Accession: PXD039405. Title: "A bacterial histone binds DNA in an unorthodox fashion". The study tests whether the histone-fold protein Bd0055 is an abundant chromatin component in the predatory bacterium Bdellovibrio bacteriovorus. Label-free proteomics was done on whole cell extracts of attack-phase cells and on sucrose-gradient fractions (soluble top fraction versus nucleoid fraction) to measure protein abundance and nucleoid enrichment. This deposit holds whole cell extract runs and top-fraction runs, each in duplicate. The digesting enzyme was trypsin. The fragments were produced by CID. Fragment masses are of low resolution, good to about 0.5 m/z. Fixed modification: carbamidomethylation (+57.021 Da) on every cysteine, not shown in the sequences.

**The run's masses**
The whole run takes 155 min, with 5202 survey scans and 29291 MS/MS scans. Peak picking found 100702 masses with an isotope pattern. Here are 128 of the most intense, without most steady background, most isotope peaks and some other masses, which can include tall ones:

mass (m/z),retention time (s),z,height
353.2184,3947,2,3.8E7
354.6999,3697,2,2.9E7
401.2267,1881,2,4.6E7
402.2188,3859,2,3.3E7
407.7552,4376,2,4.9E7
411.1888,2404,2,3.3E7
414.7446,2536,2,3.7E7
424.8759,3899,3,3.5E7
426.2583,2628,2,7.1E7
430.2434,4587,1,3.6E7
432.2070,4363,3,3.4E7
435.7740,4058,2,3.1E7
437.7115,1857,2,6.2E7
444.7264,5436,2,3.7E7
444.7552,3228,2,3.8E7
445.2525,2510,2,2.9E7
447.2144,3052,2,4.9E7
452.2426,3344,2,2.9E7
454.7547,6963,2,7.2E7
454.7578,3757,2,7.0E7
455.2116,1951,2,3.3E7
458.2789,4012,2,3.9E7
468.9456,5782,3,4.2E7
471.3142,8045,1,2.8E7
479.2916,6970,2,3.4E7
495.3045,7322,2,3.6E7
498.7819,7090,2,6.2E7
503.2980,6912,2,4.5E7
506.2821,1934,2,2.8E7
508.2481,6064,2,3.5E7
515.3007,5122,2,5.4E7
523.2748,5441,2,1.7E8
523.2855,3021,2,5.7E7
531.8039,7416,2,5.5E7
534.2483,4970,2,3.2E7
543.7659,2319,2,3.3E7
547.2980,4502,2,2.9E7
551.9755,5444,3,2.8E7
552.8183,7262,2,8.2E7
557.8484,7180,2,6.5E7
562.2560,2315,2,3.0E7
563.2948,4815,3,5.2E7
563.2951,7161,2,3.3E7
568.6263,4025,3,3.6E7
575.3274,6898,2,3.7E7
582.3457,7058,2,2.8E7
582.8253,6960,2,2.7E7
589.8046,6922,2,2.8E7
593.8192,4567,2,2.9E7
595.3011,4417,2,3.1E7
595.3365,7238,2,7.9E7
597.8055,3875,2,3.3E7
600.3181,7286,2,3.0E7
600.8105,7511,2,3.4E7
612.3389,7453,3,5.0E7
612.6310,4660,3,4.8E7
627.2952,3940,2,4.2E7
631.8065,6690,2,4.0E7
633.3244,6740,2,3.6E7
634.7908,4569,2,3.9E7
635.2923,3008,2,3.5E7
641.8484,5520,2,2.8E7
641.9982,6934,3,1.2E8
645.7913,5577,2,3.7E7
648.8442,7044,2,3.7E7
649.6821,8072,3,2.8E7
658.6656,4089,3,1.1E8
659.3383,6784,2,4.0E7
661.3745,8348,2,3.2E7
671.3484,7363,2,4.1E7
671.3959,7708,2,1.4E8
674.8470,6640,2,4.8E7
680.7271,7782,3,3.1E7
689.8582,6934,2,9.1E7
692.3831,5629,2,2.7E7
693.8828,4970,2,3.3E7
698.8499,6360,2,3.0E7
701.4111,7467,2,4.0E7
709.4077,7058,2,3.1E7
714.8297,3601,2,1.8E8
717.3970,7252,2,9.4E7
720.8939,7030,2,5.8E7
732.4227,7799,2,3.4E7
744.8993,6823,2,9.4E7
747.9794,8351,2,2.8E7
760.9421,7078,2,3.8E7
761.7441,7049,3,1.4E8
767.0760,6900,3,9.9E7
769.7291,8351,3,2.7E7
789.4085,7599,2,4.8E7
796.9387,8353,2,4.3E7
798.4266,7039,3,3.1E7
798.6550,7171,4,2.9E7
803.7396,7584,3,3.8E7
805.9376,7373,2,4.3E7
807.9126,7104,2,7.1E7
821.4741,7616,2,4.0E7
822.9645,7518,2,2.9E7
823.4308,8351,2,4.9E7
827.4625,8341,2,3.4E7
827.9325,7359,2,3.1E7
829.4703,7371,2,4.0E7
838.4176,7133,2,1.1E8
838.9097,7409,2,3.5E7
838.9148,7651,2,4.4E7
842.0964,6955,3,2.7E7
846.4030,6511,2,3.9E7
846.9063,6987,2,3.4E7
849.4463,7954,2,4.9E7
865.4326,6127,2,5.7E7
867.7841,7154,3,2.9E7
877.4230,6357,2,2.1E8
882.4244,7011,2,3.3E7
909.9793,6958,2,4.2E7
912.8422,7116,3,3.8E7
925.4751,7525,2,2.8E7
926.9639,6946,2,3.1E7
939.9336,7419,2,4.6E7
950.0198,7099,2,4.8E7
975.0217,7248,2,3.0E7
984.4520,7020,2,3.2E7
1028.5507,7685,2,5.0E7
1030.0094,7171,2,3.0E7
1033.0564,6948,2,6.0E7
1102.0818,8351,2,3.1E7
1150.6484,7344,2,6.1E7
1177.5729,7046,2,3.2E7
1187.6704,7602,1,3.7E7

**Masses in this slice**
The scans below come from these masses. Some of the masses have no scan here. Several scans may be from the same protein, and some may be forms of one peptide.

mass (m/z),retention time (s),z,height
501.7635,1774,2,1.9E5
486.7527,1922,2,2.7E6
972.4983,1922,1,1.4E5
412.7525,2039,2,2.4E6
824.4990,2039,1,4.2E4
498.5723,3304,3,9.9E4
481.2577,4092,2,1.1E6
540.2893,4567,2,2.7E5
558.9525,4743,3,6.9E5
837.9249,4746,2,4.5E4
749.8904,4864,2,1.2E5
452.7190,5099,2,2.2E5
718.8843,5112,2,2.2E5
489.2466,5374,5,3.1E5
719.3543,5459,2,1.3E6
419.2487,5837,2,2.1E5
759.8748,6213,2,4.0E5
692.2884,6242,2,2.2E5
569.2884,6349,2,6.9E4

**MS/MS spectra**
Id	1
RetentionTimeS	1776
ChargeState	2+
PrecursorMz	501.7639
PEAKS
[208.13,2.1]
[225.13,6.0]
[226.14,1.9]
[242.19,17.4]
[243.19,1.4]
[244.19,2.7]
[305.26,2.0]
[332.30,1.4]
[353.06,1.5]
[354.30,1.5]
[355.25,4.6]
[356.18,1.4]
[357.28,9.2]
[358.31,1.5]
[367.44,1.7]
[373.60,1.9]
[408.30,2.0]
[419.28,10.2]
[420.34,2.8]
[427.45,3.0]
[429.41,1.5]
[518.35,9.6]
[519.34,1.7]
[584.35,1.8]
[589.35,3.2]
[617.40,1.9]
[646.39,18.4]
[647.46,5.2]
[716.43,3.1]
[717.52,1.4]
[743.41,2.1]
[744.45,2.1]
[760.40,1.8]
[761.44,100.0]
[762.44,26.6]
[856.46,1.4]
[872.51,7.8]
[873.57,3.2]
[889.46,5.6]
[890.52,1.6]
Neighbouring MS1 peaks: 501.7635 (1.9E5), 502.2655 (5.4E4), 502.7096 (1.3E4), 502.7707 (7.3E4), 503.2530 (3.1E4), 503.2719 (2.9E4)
What each peak is: [(225.13, "b2-17"), (242.19, "b2"), (305.26, "y3"), (357.28, "b3"), (358.31, "b3 isotope"), (419.28, "y4"), (420.34, "y4 isotope"), (518.35, "y5"), (519.34, "y5 isotope"), (584.35, "b6"), (589.35, "y6"), (646.39, "y7"), (647.46, "y7 isotope"), (743.41, "y8-18"), (761.44, "y8"), (762.44, "y8 isotope"), (856.46, "b9"), (872.51, "y9-17"), (873.57, "y9-17 isotope"), (889.46, "y9"), (890.52, "y9 isotope")]
Proposed sequence: IQDGAVNSAK, 99%

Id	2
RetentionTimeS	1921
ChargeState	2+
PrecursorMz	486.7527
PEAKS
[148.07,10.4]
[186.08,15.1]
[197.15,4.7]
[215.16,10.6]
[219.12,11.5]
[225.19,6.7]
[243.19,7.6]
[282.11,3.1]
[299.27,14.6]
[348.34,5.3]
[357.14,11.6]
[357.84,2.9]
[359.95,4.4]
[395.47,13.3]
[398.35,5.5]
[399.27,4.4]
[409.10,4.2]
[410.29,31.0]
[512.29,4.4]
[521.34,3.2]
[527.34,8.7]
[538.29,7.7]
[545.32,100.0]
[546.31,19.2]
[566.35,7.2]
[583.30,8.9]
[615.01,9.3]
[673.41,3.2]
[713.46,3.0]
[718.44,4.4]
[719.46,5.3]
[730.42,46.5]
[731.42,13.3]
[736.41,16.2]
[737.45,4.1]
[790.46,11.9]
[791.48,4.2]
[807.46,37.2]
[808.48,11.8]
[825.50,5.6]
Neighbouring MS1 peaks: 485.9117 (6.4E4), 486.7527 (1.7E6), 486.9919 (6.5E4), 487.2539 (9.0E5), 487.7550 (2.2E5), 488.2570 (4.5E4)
What each peak is: [(148.07, "y1"), (215.16, "a2"), (219.12, "y2"), (225.19, "b2-18"), (243.19, "b2"), (282.11, "b3-18"), (410.29, "b4-18"), (527.34, "y5-18"), (538.29, "b5-18"), (545.32, "y5"), (546.31, "y5 isotope"), (673.41, "y6"), (713.46, "y7-17"), (730.42, "y7"), (731.42, "y7 isotope"), (736.41, "b7-18"), (807.46, "b8-18")]
Proposed sequence: EIGQKPTAE, 99%

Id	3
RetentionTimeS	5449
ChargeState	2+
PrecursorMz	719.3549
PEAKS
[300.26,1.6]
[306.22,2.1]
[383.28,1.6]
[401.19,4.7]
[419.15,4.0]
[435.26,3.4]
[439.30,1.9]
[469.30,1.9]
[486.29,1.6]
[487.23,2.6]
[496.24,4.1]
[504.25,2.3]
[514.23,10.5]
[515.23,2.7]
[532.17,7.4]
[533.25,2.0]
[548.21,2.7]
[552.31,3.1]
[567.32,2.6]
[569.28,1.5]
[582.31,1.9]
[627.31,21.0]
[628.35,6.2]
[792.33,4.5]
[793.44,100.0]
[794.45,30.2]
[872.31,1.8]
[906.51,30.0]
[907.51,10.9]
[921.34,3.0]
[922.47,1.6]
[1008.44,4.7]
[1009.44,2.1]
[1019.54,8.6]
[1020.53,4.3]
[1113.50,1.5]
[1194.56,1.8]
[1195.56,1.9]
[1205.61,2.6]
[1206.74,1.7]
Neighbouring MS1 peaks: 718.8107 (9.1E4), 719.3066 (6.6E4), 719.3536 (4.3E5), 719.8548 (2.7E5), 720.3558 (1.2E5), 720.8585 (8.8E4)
What each peak is: [(401.19, "b4-18"), (419.15, "b4"), (504.25, "a5"), (514.23, "b5-18"), (532.17, "b5"), (533.25, "b5 isotope"), (567.32, "y4"), (627.31, "b6-18"), (628.35, "b6-18 isotope"), (793.44, "y6"), (794.45, "y6 isotope"), (906.51, "y7"), (907.51, "y7 isotope"), (1019.54, "y8"), (1020.53, "y8 isotope"), (1205.61, "y10"), (1206.74, "y10 isotope")]
Proposed sequence: MTGEILPEYQTR, 90%

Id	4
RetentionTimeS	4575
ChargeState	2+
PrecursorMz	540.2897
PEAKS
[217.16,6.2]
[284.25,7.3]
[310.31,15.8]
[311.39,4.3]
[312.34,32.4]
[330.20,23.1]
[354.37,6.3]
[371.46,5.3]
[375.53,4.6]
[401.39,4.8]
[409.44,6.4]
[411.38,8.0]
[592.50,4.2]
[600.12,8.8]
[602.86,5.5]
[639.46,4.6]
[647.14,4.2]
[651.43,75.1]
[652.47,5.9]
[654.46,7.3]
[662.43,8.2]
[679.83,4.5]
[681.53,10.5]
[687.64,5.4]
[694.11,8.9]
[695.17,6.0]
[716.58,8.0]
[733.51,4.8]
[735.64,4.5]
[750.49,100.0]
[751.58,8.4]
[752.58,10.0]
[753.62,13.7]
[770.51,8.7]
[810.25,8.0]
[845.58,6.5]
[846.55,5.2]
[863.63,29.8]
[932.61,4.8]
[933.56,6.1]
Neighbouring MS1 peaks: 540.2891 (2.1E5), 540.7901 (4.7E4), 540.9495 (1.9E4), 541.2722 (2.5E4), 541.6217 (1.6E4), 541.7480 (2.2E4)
What each peak is: [(217.16, "b2"), (310.31, "y2"), (312.34, "b3-18"), (330.20, "b3"), (401.39, "a4"), (409.44, "y3"), (411.38, "b4-18"), (651.43, "y5"), (652.47, "y5 isotope"), (654.46, "b6-17"), (733.51, "y6-17"), (750.49, "y6"), (751.58, "y6 isotope"), (752.58, "b7-18"), (770.51, "b7"), (845.58, "y7-18"), (863.63, "y7"), (933.56, "b8")]
Proposed sequence: DTIVQNVYK, 95%

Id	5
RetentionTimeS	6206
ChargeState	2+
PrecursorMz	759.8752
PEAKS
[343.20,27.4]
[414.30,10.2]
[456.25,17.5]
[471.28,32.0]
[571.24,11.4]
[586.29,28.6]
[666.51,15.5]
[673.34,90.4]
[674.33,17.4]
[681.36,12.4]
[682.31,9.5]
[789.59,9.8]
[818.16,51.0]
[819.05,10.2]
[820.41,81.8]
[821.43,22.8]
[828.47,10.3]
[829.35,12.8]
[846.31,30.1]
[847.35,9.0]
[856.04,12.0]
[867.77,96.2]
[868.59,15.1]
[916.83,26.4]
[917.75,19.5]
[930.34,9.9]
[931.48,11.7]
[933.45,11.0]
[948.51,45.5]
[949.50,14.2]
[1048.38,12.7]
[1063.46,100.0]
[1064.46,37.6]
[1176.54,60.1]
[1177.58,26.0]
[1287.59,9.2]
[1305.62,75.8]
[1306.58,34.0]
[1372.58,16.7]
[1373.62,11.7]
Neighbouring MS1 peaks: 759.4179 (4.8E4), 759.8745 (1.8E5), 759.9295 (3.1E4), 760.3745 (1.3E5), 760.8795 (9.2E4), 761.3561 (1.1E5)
What each peak is: [(343.20, "b3"), (414.30, "y4"), (456.25, "b4"), (471.28, "y5"), (571.24, "b5"), (586.29, "y6"), (673.34, "y7"), (674.33, "y7 isotope"), (681.36, "b6-18"), (820.41, "y8"), (821.43, "y8 isotope"), (828.47, "b7-18"), (829.35, "b7-17"), (846.31, "b7"), (847.35, "b7 isotope"), (931.48, "y9-17"), (933.45, "b8"), (948.51, "y9"), (949.50, "y9 isotope"), (1048.38, "b9"), (1063.46, "y10"), (1064.46, "y10 isotope"), (1176.54, "y11"), (1177.58, "y11 isotope"), (1287.59, "y12-18"), (1305.62, "y12"), (1306.58, "y12 isotope"), (1372.58, "b13"), (1373.62, "b13 isotope")]
Proposed sequence: NVELDQFSDGPGIK, 99%

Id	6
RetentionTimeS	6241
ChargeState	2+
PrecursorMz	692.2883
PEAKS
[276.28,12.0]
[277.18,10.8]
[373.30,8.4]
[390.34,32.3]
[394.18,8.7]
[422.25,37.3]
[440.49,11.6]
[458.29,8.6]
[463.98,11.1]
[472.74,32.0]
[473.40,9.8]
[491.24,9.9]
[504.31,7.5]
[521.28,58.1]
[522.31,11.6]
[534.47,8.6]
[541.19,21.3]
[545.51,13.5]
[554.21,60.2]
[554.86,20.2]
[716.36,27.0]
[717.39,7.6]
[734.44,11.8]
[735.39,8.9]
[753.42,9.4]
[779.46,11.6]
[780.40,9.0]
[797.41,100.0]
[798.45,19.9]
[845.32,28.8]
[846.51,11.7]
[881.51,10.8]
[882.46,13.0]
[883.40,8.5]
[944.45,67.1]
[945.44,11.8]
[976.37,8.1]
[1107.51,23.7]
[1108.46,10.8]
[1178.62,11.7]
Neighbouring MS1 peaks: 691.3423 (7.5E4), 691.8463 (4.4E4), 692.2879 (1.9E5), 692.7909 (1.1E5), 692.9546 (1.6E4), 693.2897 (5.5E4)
What each peak is: [(276.28, "y2"), (277.18, "b2"), (373.30, "y3-17"), (390.34, "y3"), (422.25, "b3-18"), (463.98, "y7-18^2+"), (472.74, "y7^2+"), (504.31, "y4-17"), (521.28, "y4"), (522.31, "y4 isotope"), (545.51, "y8-18^2+"), (554.21, "y8^2+"), (716.36, "b5-18"), (734.44, "b5"), (779.46, "y6-18"), (797.41, "y6"), (798.45, "y6 isotope"), (845.32, "b6-18"), (846.51, "b6-18 isotope"), (944.45, "y7"), (945.44, "y7 isotope"), (976.37, "b7-18"), (1107.51, "y8")]
Proposed sequence: EFYFM[Oxidation]EMNTR, 99%

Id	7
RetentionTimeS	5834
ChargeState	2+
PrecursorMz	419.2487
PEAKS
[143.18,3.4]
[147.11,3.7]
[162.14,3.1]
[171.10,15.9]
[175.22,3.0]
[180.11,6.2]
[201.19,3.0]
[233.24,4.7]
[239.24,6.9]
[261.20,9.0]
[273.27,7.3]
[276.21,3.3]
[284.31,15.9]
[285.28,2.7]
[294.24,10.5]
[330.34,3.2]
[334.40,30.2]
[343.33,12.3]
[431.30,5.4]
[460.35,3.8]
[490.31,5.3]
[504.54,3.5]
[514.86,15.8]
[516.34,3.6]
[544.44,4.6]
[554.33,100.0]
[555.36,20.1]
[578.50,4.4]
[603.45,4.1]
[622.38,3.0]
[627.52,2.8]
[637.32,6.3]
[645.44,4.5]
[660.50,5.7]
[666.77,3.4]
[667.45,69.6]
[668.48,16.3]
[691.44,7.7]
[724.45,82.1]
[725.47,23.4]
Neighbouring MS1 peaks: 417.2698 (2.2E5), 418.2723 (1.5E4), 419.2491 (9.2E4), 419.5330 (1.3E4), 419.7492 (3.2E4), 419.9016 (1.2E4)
What each peak is: [(143.18, "a2"), (147.11, "y1"), (171.10, "b2"), (276.21, "y2-18"), (284.31, "b3"), (294.24, "y2"), (334.40, "y5^2+"), (431.30, "b4"), (544.44, "b5"), (554.33, "y4"), (555.36, "y4 isotope"), (667.45, "y5"), (668.48, "y5 isotope"), (691.44, "b6"), (724.45, "y6"), (725.47, "y6 isotope")]
Proposed sequence: LGLFLM[Oxidation]K, 99%

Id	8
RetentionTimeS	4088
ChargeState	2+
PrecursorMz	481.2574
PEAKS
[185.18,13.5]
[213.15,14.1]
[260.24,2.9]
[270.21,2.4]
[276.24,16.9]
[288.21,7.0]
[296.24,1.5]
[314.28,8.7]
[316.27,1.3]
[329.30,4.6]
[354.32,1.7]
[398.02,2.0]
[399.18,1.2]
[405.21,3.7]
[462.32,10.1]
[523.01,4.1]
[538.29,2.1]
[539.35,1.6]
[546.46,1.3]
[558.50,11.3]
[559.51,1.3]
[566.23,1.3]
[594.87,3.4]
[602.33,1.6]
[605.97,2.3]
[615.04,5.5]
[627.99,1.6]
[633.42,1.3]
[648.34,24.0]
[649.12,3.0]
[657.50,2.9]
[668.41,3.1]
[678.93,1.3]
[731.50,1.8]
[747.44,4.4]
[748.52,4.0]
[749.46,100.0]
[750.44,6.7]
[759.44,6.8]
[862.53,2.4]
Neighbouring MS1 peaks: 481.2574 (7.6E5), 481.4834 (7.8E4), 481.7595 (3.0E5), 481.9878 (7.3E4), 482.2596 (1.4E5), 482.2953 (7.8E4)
What each peak is: [(185.18, "a2"), (213.15, "b2"), (276.24, "y2"), (314.28, "b3"), (405.21, "y3"), (462.32, "y4"), (648.34, "y5"), (668.41, "b6-18"), (749.46, "y6"), (750.44, "y6 isotope"), (759.44, "a7"), (862.53, "y7")]
Proposed sequence: VITWGETR, 99%

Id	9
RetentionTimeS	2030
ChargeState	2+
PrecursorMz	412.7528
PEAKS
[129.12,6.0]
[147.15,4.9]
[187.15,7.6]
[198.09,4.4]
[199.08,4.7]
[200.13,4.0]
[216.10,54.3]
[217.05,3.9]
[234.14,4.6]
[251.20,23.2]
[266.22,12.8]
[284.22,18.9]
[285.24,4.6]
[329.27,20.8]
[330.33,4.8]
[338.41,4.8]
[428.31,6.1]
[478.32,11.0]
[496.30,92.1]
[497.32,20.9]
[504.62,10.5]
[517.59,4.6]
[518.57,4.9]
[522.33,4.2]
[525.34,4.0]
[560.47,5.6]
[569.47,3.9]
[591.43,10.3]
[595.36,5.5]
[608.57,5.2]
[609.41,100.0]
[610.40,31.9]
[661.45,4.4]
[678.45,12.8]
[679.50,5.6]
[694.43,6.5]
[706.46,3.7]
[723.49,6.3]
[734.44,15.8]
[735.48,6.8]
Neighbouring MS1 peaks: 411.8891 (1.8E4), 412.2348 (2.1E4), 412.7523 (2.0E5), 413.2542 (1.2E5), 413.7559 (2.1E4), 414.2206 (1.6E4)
What each peak is: [(129.12, "y1-18"), (147.15, "y1"), (198.09, "b2-18"), (199.08, "b2-17"), (216.10, "b2"), (266.22, "y2-18"), (284.22, "y2"), (329.27, "b3"), (428.31, "b4"), (478.32, "y4-18"), (496.30, "y4"), (497.32, "y4 isotope"), (591.43, "y5-18"), (609.41, "y5"), (610.40, "y5 isotope"), (661.45, "b6-17"), (678.45, "b6"), (679.50, "b6 isotope"), (706.46, "y6-17"), (723.49, "y6")]
Proposed sequence: TNIVLHK, 99%

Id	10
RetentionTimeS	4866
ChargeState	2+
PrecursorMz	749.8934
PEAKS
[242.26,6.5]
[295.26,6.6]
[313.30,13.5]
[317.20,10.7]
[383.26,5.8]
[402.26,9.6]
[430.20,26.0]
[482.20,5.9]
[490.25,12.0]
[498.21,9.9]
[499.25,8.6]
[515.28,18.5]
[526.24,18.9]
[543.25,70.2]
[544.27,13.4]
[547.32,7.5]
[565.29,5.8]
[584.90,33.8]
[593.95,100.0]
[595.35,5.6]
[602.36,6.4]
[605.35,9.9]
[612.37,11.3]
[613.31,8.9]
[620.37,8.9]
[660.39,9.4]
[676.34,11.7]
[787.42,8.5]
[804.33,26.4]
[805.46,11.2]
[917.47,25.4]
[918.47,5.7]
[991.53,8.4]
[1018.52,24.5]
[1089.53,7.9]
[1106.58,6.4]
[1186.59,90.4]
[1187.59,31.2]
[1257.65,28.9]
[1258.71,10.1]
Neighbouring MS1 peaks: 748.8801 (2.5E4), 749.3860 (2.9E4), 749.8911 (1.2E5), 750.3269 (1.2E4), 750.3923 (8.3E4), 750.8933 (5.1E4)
What each peak is: [(242.26, "b2"), (295.26, "b3-18"), (313.30, "b3"), (490.25, "y4"), (565.29, "b6-17"), (584.90, "y11-18^2+"), (593.95, "y11^2+"), (605.35, "y5"), (620.37, "y12-18^2+"), (676.34, "y6"), (787.42, "y7-17"), (804.33, "y7"), (917.47, "y8"), (918.47, "y8 isotope"), (991.53, "b10-18"), (1018.52, "y9"), (1089.53, "y10"), (1106.58, "b11-18"), (1186.59, "y11"), (1187.59, "y11 isotope"), (1257.65, "y12"), (1258.71, "y12 isotope")]
Proposed sequence: QLAPATLQADDVEK, 99%

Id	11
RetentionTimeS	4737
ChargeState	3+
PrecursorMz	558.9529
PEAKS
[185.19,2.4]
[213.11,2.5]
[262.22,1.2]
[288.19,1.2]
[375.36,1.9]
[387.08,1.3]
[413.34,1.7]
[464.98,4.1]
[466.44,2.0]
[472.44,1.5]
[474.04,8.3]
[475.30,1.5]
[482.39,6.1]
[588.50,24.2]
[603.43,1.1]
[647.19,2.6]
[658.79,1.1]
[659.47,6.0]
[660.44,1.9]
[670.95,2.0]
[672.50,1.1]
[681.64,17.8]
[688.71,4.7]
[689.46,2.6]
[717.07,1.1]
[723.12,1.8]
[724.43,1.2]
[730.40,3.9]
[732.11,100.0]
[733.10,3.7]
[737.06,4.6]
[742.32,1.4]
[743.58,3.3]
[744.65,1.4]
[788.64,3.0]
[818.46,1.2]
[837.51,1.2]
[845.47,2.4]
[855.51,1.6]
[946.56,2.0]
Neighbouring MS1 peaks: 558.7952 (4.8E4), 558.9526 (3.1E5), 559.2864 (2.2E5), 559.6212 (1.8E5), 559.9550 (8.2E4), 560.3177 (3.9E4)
What each peak is: [(185.19, "a2"), (213.11, "b2"), (474.04, "y4"), (588.50, "y10^2+"), (681.64, "y11^2+"), (732.11, "y6"), (733.10, "y6 isotope"), (788.64, "y13^2+")]
Proposed sequence: VITWGETREEAIDR, 99%

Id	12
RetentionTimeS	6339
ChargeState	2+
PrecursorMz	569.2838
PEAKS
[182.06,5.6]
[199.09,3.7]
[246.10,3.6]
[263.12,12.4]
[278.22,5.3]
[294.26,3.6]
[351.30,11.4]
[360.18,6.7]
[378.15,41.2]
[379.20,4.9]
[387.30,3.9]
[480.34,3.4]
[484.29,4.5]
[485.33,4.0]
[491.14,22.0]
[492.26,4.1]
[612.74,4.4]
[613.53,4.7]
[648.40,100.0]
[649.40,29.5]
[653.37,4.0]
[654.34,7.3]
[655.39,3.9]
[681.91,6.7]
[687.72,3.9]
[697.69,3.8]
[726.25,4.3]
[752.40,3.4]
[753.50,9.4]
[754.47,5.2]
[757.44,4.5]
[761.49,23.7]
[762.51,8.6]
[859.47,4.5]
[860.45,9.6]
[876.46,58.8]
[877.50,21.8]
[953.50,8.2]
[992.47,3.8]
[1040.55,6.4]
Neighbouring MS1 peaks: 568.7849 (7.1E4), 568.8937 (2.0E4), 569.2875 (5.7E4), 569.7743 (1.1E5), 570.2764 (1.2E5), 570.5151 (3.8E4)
What each peak is: no ion series assigned
Proposed sequence: none found

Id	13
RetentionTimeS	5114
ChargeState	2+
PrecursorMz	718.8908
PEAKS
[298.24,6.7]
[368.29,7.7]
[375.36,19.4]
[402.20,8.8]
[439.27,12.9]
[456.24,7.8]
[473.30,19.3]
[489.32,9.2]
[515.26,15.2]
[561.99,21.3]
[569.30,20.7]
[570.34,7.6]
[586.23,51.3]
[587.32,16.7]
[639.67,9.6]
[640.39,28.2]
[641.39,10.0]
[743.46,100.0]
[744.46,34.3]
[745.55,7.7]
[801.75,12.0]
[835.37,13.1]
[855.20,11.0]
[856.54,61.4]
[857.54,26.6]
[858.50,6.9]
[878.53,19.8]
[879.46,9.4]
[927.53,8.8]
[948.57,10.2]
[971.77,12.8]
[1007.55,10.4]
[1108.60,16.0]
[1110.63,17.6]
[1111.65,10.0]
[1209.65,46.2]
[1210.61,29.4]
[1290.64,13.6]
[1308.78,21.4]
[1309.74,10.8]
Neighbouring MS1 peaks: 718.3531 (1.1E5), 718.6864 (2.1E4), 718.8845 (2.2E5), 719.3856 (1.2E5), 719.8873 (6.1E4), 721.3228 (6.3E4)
What each peak is: [(375.36, "y3"), (402.20, "a4"), (489.32, "y4"), (835.37, "b7"), (878.53, "y7"), (879.46, "y7 isotope"), (948.57, "b8"), (1007.55, "y8"), (1108.60, "y9"), (1209.65, "y10"), (1210.61, "y10 isotope"), (1290.64, "b11"), (1308.78, "y11"), (1309.74, "y11 isotope")]
Proposed sequence: KVTTEFEINLDK, 90%

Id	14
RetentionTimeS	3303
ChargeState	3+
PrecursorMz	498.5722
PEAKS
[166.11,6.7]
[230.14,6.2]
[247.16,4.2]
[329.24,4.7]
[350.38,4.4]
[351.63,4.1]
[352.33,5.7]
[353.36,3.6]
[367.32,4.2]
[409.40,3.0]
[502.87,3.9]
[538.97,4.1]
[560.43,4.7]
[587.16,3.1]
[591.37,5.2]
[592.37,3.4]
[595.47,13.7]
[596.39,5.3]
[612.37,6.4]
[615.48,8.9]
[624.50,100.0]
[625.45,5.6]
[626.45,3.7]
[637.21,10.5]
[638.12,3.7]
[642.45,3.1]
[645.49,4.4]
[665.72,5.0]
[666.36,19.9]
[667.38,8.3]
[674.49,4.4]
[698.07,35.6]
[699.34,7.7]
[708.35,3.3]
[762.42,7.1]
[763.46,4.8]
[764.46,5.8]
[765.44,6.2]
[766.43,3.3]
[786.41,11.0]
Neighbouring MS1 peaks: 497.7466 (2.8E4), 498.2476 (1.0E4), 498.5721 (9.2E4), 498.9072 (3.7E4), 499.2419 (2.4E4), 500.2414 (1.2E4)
What each peak is: [(247.16, "b2"), (502.87, "y9^2+"), (560.43, "y10^2+"), (595.47, "y5-17 or y11^2+"), (612.37, "y5"), (615.48, "y12-18^2+"), (624.50, "y12^2+"), (637.21, "b6"), (638.12, "b6 isotope"), (674.49, "b13^2+"), (698.07, "y13^2+"), (699.34, "y6"), (708.35, "b7"), (786.41, "y7")]
Proposed sequence: VM[Oxidation]GADFASSSQLHK, 99%

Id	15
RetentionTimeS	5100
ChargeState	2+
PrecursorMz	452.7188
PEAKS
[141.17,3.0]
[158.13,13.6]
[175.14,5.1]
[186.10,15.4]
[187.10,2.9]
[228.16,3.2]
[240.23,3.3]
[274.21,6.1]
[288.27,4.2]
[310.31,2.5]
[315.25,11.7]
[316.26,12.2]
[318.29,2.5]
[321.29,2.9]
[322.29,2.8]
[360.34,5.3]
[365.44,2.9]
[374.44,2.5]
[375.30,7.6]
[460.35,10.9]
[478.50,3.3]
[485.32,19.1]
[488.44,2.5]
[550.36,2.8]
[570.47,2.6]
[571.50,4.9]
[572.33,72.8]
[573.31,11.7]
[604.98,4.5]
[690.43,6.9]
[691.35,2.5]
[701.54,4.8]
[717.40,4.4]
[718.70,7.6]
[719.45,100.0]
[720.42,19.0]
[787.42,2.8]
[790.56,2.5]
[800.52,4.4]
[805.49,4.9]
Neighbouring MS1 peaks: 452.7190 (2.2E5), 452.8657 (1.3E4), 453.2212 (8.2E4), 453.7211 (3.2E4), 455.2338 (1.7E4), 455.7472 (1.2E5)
What each peak is: [(158.13, "a2 or y1-17"), (175.14, "y1"), (186.10, "b2"), (315.25, "b3-18"), (316.26, "b3-17"), (321.29, "y2-17"), (360.34, "y5^2+"), (485.32, "y3"), (550.36, "b5-17"), (572.33, "y4"), (573.31, "y4 isotope"), (719.45, "y5"), (720.42, "y5 isotope"), (790.56, "y6")]
Proposed sequence: NAFSFYR, 90%

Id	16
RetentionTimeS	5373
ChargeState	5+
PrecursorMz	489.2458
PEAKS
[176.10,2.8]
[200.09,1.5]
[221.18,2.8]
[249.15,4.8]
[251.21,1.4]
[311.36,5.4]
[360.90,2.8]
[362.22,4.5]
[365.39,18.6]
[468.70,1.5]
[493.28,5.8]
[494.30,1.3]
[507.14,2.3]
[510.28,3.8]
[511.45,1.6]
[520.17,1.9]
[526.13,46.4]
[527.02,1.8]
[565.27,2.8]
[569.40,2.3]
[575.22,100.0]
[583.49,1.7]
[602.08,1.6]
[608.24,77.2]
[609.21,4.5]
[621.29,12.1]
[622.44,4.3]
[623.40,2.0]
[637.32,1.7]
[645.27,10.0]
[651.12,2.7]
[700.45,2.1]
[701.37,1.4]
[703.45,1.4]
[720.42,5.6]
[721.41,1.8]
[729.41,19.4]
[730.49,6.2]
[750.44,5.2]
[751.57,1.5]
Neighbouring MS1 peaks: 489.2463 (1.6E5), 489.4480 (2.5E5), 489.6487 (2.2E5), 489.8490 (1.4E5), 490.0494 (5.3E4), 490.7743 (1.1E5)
What each peak is: [(311.36, "b5^2+"), (360.90, "b6^2+"), (362.22, "b3-18"), (493.28, "b4"), (494.30, "b4 isotope"), (526.13, "y13^3+"), (575.22, "y14^3+"), (608.24, "y15^3+"), (621.29, "b5"), (622.44, "b5 isotope"), (720.42, "b6"), (721.41, "b6 isotope")]
Proposed sequence: HIEIQVFGDTHNNHVHLFER, 90%

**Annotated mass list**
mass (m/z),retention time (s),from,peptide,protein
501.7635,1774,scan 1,IQDGAVNSAK,Cell wall surface anchor family protein (Q6ML84)
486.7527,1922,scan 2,EIGQKPTAE,"Transcriptional regulator, MarR family (Q6MQ39)"
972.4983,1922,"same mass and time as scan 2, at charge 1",EIGQKPTAE,"Transcriptional regulator, MarR family (Q6MQ39)"
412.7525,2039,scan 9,TNIVLHK,Pyruvate carboxylase (Q6MGR3)
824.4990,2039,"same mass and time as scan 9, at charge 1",TNIVLHK,Pyruvate carboxylase (Q6MGR3)
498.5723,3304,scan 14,VM[Oxidation]GADFASSSQLHK,Uncharacterized protein (Q6MK80)
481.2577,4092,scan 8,VITWGETR,Pyruvate carboxylase (Q6MGR3)
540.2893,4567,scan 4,DTIVQNVYK,Uncharacterized protein (Q6MK80)
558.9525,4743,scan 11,VITWGETREEAIDR,Pyruvate carboxylase (Q6MGR3)
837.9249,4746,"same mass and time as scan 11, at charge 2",VITWGETREEAIDR,Pyruvate carboxylase (Q6MGR3)
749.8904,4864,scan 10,QLAPATLQADDVEK,Uncharacterized protein (Q6MK80)
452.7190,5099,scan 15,NAFSFYR,neuA
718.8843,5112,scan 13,KVTTEFEINLDK,"Transcriptional regulator, MarR family (Q6MQ39)"
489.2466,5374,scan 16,HIEIQVFGDTHNNHVHLFER,Pyruvate carboxylase (Q6MGR3)
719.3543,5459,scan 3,MTGEILPEYQTR,"Transcriptional regulator, MarR family (Q6MQ39)"
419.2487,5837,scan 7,LGLFLM[Oxidation]K,Uncharacterized protein (Q6MR25)
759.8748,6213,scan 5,NVELDQFSDGPGIK,Uncharacterized protein (Q6MR25)
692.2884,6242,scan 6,EFYFM[Oxidation]EMNTR,Pyruvate carboxylase (Q6MGR3)
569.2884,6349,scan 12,unknown,-

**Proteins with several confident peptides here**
- Scans 2, 3 and 13: 3 peptides of Transcriptional regulator, MarR family (Bd0646, Q6MQ39). These scans cover residues 47-58, 135-146 and 175-183 of its 183 residues.
- Scans 4, 10 and 14: 3 peptides of Uncharacterized protein (Bd2530, Q6MK80). These scans cover residues 108-121, 279-287 and 450-463 of its 470 residues.
- Scans 5 and 7: 2 peptides of Uncharacterized protein (Bd0276, Q6MR25). These scans cover residues 78-98 of its 230 residues.
- Scans 6, 8, 9, 11 and 16: 5 peptides of Pyruvate carboxylase (Bd3861, Q6MGR3). These scans cover residues 210-229, 286-295, 391-404 and 419-425 of its 500 residues.